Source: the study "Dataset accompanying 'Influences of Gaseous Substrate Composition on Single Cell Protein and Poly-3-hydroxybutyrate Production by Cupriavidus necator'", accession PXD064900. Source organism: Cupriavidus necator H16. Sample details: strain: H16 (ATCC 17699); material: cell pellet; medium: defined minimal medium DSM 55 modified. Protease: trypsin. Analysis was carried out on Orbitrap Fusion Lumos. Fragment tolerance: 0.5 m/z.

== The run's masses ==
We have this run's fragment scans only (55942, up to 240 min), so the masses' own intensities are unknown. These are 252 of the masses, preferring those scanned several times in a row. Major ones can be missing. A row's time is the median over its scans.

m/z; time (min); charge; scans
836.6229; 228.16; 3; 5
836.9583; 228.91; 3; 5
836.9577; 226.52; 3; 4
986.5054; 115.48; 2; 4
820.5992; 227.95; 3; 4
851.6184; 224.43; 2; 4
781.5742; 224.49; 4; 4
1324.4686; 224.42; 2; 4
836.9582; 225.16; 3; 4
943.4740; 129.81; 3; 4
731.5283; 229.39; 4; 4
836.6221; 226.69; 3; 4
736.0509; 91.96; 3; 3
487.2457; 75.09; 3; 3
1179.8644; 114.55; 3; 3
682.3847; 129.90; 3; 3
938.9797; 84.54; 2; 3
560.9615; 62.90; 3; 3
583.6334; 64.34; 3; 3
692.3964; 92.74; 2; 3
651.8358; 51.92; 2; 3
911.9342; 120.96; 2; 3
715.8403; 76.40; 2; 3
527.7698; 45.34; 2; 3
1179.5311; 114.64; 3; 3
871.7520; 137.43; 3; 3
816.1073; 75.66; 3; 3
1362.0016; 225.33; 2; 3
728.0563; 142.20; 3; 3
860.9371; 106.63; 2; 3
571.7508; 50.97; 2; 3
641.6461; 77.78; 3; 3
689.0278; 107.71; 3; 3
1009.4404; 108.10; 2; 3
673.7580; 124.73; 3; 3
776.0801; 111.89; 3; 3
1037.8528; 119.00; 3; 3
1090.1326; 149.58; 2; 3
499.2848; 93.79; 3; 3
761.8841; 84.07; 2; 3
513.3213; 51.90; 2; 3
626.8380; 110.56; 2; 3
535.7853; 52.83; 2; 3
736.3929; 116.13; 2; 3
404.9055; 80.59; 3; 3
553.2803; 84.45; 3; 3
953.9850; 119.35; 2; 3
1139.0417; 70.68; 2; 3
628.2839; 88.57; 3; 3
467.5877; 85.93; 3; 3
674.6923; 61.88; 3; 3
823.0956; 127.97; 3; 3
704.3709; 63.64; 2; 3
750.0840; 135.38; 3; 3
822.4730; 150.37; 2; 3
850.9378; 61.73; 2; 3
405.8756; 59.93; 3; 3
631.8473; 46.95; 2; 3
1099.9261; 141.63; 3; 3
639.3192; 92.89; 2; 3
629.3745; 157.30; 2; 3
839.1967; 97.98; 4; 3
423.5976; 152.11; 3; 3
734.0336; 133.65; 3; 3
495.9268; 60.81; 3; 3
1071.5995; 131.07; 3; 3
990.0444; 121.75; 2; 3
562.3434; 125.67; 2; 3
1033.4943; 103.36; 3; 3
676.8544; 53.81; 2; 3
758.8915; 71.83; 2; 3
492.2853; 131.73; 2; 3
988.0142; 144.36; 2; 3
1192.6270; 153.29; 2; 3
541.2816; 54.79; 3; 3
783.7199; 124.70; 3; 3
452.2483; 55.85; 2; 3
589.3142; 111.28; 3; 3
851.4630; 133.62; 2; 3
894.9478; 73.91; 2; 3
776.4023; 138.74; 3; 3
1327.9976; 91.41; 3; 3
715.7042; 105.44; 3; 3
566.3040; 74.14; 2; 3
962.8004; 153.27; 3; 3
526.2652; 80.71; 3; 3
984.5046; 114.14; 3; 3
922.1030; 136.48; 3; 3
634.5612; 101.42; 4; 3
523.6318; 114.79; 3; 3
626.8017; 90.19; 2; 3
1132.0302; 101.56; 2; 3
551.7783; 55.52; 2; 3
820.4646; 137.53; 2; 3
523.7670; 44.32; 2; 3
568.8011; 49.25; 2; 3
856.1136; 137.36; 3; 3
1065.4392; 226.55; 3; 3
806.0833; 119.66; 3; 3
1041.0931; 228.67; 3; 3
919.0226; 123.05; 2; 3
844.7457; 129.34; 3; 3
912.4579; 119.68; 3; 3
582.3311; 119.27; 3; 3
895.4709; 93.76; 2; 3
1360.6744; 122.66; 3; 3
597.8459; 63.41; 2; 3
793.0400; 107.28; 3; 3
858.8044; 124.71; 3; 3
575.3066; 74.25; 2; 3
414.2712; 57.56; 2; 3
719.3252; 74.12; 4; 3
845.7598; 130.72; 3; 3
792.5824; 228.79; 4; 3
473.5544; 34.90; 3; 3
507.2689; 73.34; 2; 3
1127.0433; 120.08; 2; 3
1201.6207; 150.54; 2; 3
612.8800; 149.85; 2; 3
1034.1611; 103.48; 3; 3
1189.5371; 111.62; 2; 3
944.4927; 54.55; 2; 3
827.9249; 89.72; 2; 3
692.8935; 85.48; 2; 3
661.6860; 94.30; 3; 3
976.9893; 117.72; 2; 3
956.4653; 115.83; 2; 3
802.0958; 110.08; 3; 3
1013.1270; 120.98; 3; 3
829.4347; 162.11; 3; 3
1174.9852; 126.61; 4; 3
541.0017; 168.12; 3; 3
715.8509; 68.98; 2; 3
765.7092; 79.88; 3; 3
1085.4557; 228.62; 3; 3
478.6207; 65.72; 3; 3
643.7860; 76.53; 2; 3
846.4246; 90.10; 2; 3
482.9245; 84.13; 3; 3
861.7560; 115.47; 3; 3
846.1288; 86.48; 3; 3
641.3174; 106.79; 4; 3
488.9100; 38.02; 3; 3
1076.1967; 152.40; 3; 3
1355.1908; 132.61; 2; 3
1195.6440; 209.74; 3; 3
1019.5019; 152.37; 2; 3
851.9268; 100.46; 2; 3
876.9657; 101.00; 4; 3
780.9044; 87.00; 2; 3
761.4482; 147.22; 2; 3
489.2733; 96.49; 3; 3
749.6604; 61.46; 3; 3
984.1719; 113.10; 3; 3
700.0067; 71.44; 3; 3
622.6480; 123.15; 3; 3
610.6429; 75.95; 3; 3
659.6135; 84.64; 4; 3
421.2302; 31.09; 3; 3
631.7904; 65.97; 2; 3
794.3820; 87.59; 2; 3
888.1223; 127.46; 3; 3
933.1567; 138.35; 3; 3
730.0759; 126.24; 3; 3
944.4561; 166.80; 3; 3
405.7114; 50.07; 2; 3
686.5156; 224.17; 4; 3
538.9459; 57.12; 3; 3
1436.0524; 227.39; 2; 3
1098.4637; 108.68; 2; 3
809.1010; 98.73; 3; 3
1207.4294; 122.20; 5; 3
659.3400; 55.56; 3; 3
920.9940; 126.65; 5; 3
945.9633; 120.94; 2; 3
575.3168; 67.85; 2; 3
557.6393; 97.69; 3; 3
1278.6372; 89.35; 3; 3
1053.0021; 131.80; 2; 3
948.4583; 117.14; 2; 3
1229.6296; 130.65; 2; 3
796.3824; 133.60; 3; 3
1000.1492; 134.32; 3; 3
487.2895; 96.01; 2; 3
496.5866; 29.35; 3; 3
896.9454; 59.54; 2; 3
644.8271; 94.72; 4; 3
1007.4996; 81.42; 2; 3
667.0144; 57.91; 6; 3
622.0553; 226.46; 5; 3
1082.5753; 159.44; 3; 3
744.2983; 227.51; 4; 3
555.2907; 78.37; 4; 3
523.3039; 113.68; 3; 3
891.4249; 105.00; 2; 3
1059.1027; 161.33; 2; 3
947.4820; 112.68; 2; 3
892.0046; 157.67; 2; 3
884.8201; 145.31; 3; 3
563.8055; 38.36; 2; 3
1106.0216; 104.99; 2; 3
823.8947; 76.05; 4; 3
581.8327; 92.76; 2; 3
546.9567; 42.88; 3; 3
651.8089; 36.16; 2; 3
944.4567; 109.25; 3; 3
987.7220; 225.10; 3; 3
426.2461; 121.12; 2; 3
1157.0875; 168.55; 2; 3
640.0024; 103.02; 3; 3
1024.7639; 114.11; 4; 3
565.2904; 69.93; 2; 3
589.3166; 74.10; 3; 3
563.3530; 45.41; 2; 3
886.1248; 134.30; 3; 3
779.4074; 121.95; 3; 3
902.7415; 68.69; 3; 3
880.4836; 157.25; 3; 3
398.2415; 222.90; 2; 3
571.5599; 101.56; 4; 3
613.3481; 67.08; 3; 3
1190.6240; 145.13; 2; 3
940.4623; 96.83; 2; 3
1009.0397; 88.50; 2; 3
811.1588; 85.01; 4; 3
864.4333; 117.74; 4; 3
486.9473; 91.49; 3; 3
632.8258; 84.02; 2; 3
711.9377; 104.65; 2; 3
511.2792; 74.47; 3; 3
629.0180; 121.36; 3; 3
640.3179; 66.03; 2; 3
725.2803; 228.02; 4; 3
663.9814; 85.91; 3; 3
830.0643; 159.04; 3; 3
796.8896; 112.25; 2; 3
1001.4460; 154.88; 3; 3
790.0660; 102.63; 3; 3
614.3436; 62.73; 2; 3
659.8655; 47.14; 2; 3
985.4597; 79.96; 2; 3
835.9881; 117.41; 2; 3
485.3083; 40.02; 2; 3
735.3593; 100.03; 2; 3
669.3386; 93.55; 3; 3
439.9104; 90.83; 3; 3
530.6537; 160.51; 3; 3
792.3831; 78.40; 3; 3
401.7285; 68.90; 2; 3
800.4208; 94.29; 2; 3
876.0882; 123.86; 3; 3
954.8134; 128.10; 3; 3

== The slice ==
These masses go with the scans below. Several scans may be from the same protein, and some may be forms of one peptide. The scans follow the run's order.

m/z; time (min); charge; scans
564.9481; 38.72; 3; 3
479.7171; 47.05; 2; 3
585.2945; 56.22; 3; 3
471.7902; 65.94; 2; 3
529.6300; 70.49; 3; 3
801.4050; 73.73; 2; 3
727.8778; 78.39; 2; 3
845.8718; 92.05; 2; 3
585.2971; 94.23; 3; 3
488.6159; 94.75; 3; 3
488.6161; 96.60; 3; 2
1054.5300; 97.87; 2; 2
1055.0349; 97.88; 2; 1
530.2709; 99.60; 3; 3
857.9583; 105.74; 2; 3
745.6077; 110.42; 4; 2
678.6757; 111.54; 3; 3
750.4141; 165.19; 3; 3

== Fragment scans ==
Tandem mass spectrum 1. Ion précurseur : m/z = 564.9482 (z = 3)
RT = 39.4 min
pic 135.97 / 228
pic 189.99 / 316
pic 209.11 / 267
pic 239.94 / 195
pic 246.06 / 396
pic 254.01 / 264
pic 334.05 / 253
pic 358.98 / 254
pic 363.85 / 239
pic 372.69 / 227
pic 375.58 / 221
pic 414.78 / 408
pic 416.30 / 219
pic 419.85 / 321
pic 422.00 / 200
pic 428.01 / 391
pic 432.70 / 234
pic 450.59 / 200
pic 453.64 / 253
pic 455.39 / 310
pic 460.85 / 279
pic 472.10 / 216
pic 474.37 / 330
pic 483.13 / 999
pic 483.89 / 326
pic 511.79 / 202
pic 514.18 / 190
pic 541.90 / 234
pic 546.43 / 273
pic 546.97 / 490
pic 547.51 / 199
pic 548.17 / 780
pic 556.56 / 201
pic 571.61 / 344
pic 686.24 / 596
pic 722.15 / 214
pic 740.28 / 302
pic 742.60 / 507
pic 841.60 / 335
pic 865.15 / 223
Peak assignments:
y2 +AR	246.06
y7	740.28
y8 +T	841.60
y10(2+) +GE	514.18
y14(2+)	686.24
y15(2+) +L	742.60
b2 +AH	209.11
Leading candidate: AHLESGAGETPKPGDAR, 0.90

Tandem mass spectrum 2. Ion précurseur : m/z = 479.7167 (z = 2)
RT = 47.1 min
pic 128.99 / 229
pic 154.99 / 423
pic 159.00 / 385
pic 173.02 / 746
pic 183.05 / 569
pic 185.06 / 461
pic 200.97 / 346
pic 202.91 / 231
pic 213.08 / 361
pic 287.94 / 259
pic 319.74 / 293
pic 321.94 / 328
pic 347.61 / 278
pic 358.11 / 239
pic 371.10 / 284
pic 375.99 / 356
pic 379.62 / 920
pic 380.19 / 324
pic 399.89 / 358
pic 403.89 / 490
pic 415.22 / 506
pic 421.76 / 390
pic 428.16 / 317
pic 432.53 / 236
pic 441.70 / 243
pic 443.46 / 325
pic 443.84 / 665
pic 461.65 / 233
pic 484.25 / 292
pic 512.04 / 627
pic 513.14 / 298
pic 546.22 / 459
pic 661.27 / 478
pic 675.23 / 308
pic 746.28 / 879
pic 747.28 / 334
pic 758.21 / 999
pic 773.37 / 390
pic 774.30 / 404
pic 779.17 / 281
Peak assignments:
y5	661.27
y6 +P	758.21
y6(2+)	379.62
y7(2+) +A	415.22
b2 +EA	200.97
b2-18	183.05
a2	173.02
Leading candidate: EAPNYHID, 0.45

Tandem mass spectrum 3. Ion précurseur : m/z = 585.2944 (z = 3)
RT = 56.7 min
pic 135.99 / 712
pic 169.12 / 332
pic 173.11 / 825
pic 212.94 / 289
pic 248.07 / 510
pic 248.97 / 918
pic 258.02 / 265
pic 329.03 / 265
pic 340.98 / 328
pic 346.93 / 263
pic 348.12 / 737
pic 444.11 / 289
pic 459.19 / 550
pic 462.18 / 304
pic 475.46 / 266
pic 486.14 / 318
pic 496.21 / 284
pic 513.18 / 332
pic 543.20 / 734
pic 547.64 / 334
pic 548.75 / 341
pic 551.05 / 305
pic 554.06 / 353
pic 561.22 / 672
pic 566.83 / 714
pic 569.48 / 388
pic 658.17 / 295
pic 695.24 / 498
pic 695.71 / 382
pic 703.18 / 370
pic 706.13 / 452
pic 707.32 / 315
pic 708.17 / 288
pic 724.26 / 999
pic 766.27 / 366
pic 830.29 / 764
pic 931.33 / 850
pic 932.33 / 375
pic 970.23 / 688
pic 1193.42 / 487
Peak assignments:
y3 +GHK	340.98
y7	830.29
y8 +T	931.33
y10 +YV	1193.42
y12(2+) +PV	695.24
b4	462.18
b5 +V	561.22
b6 +Y	724.26
b11(2+)	658.17
b2-18	248.07
b2-17	248.97
b3-17	348.12
b4-18	444.11
Y immonium	135.99
y8+i	932.33
Leading candidate: QHVPVYVTENM(+15.99)VGHK, 0.99

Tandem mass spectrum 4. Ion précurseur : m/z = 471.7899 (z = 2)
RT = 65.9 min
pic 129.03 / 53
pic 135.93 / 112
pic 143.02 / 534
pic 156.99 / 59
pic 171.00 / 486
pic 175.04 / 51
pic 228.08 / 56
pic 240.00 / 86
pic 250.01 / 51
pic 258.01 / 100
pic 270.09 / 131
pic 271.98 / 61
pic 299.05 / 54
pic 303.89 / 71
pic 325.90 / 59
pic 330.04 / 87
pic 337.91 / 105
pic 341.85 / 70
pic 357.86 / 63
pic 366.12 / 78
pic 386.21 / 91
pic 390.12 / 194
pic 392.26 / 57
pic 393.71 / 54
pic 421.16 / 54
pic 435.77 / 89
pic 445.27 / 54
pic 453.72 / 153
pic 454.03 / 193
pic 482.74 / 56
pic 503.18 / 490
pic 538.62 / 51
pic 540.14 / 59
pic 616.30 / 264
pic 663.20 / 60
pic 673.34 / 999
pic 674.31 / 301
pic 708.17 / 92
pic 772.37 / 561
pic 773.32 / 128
Peak assignments:
y1 +R	175.04
y3 +TN	390.12
y4 +I	503.18
y5 +I	616.30
y6 +G	673.34
y7 +V	772.37
b2 +AV	171.00
b3 +V	270.09
y1-18	156.99
y2-17	271.98
a2	143.02
y6+i	674.31
y7+i	773.32
Leading candidate: AVVGIITNR, 0.99

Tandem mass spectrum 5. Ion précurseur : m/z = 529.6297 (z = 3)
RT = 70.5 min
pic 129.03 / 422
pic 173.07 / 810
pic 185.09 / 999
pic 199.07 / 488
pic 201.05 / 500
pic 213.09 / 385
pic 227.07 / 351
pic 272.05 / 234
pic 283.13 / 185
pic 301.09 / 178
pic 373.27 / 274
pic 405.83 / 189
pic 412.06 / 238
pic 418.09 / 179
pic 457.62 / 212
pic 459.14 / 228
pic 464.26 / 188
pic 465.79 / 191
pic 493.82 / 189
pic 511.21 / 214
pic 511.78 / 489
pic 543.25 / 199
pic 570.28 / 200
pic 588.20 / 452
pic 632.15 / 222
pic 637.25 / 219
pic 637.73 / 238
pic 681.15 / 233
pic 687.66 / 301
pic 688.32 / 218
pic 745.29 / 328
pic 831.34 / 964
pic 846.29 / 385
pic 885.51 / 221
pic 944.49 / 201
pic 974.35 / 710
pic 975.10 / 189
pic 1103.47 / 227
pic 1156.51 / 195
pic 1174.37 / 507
Peak assignments:
y5	632.15
y6 +L	745.29
y6(2+)	373.27
y7 +T	846.29
y8(2+) +A	459.14
y9 +G	974.35
y10 +E	1103.47
y11 +A	1174.37
y11(2+)	588.20
y12(2+) +V	637.73
y13(2+) +T	687.66
b2 +LV	213.09
a2	185.09
y10-18(2+) or b11(2+)	543.25
Leading candidate: LVTVAEGATLEEAKR, 0.99

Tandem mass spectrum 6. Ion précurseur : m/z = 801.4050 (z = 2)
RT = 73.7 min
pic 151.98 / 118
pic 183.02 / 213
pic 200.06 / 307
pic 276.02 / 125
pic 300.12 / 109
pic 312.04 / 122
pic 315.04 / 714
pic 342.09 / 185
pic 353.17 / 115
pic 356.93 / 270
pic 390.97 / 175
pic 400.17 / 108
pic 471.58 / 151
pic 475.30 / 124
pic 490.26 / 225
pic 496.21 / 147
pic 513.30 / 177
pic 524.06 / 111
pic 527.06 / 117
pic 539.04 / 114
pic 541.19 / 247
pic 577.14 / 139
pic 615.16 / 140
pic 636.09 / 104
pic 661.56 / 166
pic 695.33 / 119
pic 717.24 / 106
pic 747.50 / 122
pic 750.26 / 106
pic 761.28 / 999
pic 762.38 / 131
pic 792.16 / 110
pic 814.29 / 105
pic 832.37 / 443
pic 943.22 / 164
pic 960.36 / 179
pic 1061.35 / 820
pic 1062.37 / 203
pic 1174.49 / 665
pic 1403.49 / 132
Peak assignments:
y2 +EK	276.02
y3 +D	390.97
y4 +V	490.26
y5 +S	577.14
y7 +PS	761.28
y8 +A	832.37
y9 +Q	960.36
y10 +T	1061.35
y11 +L	1174.49
b2 +AQ	200.06
b3 +D	315.04
b5 +LL	541.19
y8-18	814.29
y9-18(2+)	471.58
b2-17	183.02
b5-17	524.06
a4	400.17
precursor-18(2+)	792.16
y7+i	762.38
y10+i	1062.37
Leading candidate: AQDLLTQAPSSVDEK, 0.99

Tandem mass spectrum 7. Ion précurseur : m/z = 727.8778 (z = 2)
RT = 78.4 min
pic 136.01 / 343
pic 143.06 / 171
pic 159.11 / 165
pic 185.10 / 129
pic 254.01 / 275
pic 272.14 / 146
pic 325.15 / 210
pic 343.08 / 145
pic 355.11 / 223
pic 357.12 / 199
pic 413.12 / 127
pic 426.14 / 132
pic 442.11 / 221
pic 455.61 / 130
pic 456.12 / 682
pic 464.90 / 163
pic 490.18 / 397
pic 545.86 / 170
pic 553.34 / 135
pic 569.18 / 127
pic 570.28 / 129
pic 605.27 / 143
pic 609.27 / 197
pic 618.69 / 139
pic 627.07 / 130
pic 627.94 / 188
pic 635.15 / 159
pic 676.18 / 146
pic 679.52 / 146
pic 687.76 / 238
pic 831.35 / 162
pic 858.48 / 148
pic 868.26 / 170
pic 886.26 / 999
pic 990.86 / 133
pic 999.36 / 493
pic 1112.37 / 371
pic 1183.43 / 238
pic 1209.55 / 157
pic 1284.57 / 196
Peak assignments:
y5	490.18
y6 +H	627.07
y9 +STA	886.26
y10 +L	999.36
y11 +L	1112.37
y12 +A	1183.43
y13 +T	1284.57
b3 +AVT	272.14
b4 +A	343.08
b5 +L	456.12
b6 +L	569.18
y9-18	868.26
b3-18	254.01
b4-18	325.15
a2	143.06
Leading candidate: AVTALLSTAHPTSEG, 0.99

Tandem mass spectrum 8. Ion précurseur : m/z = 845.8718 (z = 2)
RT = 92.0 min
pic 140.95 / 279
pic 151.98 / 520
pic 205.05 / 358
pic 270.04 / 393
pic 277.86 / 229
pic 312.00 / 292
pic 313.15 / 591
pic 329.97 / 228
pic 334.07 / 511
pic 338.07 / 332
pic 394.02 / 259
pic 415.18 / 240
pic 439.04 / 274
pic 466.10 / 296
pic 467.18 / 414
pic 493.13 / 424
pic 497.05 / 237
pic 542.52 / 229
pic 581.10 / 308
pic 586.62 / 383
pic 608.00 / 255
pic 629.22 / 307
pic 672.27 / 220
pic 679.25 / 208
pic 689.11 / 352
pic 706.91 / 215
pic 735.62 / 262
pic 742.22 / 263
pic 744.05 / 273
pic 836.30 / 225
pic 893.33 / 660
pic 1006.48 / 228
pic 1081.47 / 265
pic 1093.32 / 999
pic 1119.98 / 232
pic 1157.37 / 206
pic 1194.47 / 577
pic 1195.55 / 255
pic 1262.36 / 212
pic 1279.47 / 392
Peak assignments:
y4	493.13
y5 +D	608.00
y6 +A	679.25
y8 +DV	893.33
y9 +I	1006.48
y10 +S	1093.32
y11 +T	1194.47
y13(2+) +EY	744.05
b2 +M(+15.99)G	205.05
b3 +E	334.07
b4 +Y	497.05
y11+i	1195.55
Leading candidate: M(+15.99)GEYTSIDVADGNFR, 0.99

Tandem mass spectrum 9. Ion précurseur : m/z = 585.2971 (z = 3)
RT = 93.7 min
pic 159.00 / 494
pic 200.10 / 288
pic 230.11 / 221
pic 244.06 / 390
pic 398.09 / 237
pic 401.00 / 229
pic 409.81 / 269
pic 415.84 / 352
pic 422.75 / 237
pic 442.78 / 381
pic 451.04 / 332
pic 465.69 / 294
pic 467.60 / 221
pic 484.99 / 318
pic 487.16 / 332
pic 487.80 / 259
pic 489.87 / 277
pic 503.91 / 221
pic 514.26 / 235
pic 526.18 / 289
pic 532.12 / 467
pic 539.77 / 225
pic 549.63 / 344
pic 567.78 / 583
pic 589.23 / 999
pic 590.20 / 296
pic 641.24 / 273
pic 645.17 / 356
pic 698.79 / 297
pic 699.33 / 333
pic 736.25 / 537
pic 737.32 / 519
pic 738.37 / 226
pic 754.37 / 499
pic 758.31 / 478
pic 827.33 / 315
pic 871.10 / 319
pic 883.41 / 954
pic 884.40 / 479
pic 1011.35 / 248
Peak assignments:
y5	532.12
y6 +G	589.23
y7 +F	736.25
y8 +F	883.41
y12(2+)	641.24
y13(2+) +D	699.33
y16(2+) +GAQ	827.33
b2 +TG	159.00
b3 +A	230.11
b7	645.17
b8 +I	758.31
y2-18	200.10
y5-18	514.26
y9-18(2+)	489.87
y6+i	590.20
y8+i	884.40
Leading candidate: TGAQDGDIIFFGADKAK, 0.99

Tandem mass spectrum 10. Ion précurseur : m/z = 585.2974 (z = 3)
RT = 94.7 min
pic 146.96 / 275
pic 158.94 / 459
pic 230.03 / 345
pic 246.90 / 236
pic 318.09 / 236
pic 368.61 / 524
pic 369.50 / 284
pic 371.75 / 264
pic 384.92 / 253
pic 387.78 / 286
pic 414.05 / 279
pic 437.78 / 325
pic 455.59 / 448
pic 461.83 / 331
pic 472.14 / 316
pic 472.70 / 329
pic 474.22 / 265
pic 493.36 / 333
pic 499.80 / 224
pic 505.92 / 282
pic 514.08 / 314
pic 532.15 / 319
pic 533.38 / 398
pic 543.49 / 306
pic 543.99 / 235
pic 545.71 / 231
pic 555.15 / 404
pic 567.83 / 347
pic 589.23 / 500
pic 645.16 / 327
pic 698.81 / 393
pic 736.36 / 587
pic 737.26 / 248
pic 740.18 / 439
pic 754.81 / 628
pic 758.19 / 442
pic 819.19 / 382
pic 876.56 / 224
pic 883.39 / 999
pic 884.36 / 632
The same precursor as scan 9. The peaks in common include scan 9's b2, b3, b7, b8, y5, y6, y7 and y8.
Peak assignments:
y1 +K	146.96
y5	532.15
y6 +G	589.23
y7 +F	736.36
y7(2+)	368.61
y8 +F	883.39
y10(2+) +II	555.15
y13(2+) +DGD	698.81
b2 +TG	158.94
b3 +A	230.03
b7	645.16
b8 +I	758.19
y7+i	737.26
y8+i	884.36
Leading candidate: TGAQDGDIIFFGADKAK, 0.99

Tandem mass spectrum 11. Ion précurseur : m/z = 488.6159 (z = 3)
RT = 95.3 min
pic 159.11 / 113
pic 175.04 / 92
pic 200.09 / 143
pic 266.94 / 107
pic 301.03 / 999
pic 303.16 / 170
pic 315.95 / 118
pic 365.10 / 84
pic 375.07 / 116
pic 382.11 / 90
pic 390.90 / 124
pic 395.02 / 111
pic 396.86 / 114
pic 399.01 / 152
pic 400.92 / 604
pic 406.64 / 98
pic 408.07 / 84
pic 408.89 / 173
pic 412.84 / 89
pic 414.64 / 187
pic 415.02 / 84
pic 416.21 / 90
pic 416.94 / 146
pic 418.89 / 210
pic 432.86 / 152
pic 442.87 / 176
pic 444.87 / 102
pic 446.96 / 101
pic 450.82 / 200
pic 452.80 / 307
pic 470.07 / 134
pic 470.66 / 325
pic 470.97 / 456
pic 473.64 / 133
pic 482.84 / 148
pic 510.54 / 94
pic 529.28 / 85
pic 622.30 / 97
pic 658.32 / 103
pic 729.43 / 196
Peak assignments:
y1 +R	175.04
y2 +K	303.16
y3 +L	416.21
y4 +I	529.28
y5 +E	658.32
y6 +A	729.43
y12(3+)	450.82
b6	622.30
a2	200.09
b3 or y6(2+)	365.10
precursor-18(3+)	482.84
Leading candidate: NLHDAAIAEILKR, 0.99

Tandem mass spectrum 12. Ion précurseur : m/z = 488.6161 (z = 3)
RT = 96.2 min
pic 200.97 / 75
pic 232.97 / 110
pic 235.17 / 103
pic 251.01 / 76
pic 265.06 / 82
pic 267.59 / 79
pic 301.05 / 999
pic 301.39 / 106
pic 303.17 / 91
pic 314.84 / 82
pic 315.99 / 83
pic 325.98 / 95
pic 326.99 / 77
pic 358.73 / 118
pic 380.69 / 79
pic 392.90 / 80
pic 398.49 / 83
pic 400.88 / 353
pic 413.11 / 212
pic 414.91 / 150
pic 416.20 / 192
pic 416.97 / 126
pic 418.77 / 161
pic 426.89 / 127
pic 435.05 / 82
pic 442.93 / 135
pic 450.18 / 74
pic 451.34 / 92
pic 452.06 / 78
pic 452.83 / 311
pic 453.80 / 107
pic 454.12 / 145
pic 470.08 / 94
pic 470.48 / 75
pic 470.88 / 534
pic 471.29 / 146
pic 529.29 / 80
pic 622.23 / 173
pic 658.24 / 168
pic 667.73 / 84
Same precursor as scan 11. Recurring here: that scan's b6, y2, y3, y4 and y5.
Peak assignments:
y2 +KR	303.17
y3 +L	416.20
y4 +I	529.29
y5 +E	658.24
b6	622.23
a4	452.06
Leading candidate: NLHDAAIAEILKR, 0.90

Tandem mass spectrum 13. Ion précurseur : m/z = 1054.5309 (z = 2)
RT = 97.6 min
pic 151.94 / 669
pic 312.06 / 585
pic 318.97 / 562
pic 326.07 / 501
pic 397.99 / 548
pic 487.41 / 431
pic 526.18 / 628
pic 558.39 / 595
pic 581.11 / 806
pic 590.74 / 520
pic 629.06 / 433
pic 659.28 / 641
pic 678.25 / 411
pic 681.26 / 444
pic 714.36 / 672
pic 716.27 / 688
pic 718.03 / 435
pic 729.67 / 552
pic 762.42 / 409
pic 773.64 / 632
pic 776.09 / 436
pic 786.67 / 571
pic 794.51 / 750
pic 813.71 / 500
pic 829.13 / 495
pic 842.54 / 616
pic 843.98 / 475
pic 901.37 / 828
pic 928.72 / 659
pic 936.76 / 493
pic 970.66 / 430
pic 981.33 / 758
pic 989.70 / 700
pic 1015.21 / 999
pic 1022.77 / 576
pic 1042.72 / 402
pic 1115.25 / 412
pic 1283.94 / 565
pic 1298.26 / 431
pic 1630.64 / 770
Peak assignments:
y4	487.41
y5 +A	558.39
y6 +T	659.28
y7 +G	716.27
y10 +DAI	1015.21
y15(2+)	773.64
Leading candidate: VQSM(+15.99)TNTDTVDAIGTAIQVK, 0.90

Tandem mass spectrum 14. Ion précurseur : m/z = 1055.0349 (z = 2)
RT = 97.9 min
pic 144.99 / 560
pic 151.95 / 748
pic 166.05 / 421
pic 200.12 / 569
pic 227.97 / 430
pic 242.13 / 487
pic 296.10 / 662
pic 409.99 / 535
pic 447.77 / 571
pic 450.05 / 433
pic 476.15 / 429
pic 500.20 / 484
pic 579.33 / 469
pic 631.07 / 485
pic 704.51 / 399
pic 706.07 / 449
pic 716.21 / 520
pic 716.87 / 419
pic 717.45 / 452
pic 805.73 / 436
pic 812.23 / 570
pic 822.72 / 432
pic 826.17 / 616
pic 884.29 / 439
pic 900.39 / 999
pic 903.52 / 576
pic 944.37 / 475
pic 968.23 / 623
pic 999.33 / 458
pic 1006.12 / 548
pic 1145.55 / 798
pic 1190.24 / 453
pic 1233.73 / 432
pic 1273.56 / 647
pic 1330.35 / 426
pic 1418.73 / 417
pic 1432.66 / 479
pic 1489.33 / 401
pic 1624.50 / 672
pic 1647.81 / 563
Peak assignments:
y9	900.39
b2 +VQ	227.97
a2	200.12
y7 or y14(2+)	716.21
Leading candidate: VQSM(+15.99)TNTDTVDAIGTAIQVK selected as M+1, 0.30

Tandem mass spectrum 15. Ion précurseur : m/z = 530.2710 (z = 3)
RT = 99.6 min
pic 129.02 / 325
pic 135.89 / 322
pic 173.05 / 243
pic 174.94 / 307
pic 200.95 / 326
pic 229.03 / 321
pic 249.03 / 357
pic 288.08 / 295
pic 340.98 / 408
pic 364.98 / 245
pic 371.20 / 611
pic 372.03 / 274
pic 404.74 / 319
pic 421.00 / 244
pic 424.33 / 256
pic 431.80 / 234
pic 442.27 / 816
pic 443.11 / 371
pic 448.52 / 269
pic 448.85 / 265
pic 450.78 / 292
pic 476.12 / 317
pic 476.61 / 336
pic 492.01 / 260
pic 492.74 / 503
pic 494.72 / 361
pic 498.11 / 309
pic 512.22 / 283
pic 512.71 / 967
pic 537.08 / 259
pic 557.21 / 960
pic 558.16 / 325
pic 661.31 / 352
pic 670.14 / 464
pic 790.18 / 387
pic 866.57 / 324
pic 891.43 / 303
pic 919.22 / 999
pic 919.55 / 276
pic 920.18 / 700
Peak assignments:
y1 +R	174.94
y3 +PV	371.20
y4 +A	442.27
y5 +D	557.21
y6 +L	670.14
y12(3+)	492.01
b2 +DL	229.03
b5 +RFE	661.31
b6 +E	790.18
b7 +E	919.22
y4-18	424.33
a2	200.95
y5+i	558.16
Leading candidate: DLRFEEELDAPVR, 0.98

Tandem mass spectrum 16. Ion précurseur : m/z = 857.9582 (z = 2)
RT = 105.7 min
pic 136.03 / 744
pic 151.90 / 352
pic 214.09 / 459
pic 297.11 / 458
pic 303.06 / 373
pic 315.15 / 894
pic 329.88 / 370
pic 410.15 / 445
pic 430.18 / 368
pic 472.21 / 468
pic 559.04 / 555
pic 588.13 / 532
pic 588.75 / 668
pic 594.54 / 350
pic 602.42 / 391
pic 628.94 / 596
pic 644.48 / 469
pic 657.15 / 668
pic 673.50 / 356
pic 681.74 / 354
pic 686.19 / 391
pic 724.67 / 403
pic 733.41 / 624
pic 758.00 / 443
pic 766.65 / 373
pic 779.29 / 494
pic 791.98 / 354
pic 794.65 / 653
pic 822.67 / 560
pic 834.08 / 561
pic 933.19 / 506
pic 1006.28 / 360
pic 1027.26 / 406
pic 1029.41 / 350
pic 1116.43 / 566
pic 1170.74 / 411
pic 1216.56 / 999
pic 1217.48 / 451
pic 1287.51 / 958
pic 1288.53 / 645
Peak assignments:
y6	588.13
y12	1216.56
y13 +A	1287.51
y13(2+)	644.48
b2 +NV	214.09
b3 +T	315.15
b3-18	297.11
b4-18	410.15
y12+i	1217.48
y13+i	1288.53
Leading candidate: NVTLATAQQSLEAAAAR, 0.90

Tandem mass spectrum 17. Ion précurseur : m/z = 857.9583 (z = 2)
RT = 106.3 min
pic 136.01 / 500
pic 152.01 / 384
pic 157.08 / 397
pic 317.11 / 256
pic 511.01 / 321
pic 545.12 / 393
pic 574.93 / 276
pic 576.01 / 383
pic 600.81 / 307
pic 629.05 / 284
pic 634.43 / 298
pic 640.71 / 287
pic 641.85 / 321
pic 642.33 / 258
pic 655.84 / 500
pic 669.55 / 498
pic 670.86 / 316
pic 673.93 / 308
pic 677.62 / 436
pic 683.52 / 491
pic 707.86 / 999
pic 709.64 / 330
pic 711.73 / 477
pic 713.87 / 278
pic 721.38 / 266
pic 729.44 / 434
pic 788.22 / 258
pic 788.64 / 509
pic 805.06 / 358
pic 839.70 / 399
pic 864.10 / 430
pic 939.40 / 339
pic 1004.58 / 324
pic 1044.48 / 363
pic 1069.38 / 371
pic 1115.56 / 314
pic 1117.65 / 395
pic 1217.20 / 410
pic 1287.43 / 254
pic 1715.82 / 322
Peak assignments:
y3 +AAR	317.11
y8	788.64
y10 +QQ	1044.48
y11 +A	1115.56
y13 +AT	1287.43
y1-18	157.08
Leading candidate: NVTLATAQQSLEAAAAR, 0.90

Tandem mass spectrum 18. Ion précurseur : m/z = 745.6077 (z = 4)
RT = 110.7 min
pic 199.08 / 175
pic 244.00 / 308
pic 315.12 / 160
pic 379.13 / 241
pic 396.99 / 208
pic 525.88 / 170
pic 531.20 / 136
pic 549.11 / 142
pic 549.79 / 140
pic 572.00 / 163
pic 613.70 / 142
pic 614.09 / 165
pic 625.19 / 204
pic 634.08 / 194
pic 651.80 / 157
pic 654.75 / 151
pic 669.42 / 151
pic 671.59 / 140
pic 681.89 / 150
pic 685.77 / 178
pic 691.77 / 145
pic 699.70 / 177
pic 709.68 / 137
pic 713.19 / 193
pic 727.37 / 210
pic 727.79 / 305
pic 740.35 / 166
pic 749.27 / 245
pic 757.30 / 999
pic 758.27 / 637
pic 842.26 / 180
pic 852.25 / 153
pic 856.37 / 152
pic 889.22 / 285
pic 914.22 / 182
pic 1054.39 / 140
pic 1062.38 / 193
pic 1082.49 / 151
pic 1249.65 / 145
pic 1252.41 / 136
Peak assignments:
y5	531.20
y7 +PE	757.30
y7(2+)	379.13
y8 +V	856.37
y13(2+)	713.19
y17(2+)	914.22
y23(3+)	889.22
b3 +DGA	244.00
b4 +A	315.12
b7 +DRY	749.27
b12(2+)	691.77
b19(2+)	1062.38
y7+i	758.27
Leading candidate: DGAADRYFQEDNTANVDKLVPEGIEGR, 0.90

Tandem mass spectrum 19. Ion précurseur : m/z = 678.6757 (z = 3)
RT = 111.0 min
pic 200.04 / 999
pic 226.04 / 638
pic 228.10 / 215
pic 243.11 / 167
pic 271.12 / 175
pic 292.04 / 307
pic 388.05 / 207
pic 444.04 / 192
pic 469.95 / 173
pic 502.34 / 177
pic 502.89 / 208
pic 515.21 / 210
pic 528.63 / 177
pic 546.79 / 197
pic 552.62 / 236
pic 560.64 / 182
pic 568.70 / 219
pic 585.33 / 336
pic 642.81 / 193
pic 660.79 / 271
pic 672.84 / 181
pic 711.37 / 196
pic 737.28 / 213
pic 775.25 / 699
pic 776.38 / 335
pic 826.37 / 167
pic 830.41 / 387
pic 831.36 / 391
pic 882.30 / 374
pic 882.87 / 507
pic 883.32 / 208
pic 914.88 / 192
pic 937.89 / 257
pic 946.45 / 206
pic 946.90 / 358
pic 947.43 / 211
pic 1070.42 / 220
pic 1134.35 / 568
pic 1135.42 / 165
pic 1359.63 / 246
Peak assignments:
y6	775.25
y6(2+)	388.05
y9 +PFD	1134.35
y11 +PK	1359.63
y12(2+) +L	737.28
y15(2+) +SGF	882.87
y17(2+) +GA	946.90
b3 +AAG	200.04
b4 +A	271.12
a4	243.11
y17-17(2+) or y17-18(2+)	937.89
precursor-18(3+)	672.84
y6+i	776.38
y9+i	1135.42
Leading candidate: AAGASGFLPKPFDPDQLM(+15.99)R, 0.90

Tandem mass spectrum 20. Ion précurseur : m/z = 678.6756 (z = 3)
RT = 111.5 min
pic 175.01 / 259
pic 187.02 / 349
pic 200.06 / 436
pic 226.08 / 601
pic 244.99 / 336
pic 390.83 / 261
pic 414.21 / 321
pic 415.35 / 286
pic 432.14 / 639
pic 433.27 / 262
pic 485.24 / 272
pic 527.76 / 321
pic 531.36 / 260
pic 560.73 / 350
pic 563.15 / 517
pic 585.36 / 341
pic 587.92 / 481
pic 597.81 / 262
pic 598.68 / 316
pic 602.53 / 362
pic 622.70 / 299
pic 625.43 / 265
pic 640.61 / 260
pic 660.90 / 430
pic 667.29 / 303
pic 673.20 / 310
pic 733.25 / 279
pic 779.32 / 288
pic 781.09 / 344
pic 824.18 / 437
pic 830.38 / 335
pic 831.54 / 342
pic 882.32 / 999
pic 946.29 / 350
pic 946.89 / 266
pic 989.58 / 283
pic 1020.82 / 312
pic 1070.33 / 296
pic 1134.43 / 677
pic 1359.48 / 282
Same precursor as scan 19. The peaks in common include that scan's b3, y9 and y11.
Peak assignments:
y1 +R	175.01
y4 +QLM(+15.99)	563.15
y9	1134.43
y11 +PK	1359.48
y15(2+)	882.32
y17(2+) +GA	946.29
b3 +AAG	200.06
y10-18(2+)	622.70
y17-18(3+)	625.43
Leading candidate: AAGASGFLPKPFDPDQLM(+15.99)R, 0.90

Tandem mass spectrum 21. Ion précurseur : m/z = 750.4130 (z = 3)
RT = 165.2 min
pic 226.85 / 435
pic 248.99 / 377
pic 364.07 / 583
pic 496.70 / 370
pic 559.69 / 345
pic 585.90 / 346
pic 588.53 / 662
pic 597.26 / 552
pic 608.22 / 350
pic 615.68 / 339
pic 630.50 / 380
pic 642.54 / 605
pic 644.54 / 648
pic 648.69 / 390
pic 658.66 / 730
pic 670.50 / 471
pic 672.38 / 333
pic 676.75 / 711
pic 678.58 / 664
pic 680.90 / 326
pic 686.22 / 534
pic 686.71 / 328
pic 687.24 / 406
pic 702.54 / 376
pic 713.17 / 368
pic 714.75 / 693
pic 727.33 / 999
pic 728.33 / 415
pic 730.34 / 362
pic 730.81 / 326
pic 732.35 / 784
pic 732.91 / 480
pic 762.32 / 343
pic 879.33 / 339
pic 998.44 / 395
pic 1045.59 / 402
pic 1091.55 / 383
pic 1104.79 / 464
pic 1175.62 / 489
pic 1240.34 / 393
Peak assignments:
y7	630.50
y8 +P	727.33
y11 +ATV	998.44
y14(2+) +ILQ	676.75
y8+i	728.33
Leading candidate: QSPEALVATILQATVPQGAGAAR, 0.60

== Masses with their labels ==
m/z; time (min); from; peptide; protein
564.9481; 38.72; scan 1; AHLESGAGETPKPGDAR; ttuD1
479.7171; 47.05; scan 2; EAPNYHID (only a guess); guaB, if the peptide is right
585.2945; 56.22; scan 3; QHVPVYVTENM(+15.99)VGHK; rpsS
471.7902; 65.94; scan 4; AVVGIITNR; guaB
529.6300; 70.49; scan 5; LVTVAEGATLEEAKR; guaB
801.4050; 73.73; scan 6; AQDLLTQAPSSVDEK; aspS
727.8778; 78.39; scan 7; AVTALLSTAHPTSEG; cheY3
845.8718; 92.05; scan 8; M(+15.99)GEYTSIDVADGNFR; Dienelactone hydrolase family protein (Q0K9K9)
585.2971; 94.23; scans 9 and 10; TGAQDGDIIFFGADKAK; aspS
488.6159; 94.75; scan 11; NLHDAAIAEILKR; aspS
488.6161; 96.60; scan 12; NLHDAAIAEILKR; aspS
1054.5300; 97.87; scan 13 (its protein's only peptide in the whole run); VQSM(+15.99)TNTDTVDAIGTAIQVK; ispG (rests on one peptide)
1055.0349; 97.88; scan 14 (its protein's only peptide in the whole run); VQSM(+15.99)TNTDTVDAIGTAIQVK selected as M+1 (only a guess); ispG, if the peptide is right (rests on one peptide)
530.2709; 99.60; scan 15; DLRFEEELDAPVR; guaB
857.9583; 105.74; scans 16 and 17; NVTLATAQQSLEAAAAR; ttuD1
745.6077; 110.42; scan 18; DGAADRYFQEDNTANVDKLVPEGIEGR; guaB
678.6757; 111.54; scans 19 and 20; AAGASGFLPKPFDPDQLM(+15.99)R; cheY3
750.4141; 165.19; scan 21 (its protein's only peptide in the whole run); QSPEALVATILQATVPQGAGAAR (uncertain); gntK, if the peptide is right (rests on one peptide)

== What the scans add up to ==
- Scans 1, 16 and 17: 2 peptides of Glycerate kinase (ttuD1, Q0K5R2). These scans cover residues 246-262 and 268-284 of its 440 residues.
- Scans 4, 5, 15 and 18: 4 peptides of Inosine-5'-monophosphate dehydrogenase (guaB, Q0KA41). These scans cover residues 127-148, 157-171 and 394-420 of its 487 residues. Scan 2 may belong here too.
- Scans 6, 9, 10, 11 and 12: 3 peptides of Aspartate--tRNA(Asp/Asn) ligase (aspS, Q0KEG8). These scans cover residues 376-405 and 570-584 of its 602 residues.
- Scans 7, 19 and 20: 2 peptides of Response regulator (cheY3, Q0K4P3). These scans cover residues 97-130 of its 130 residues.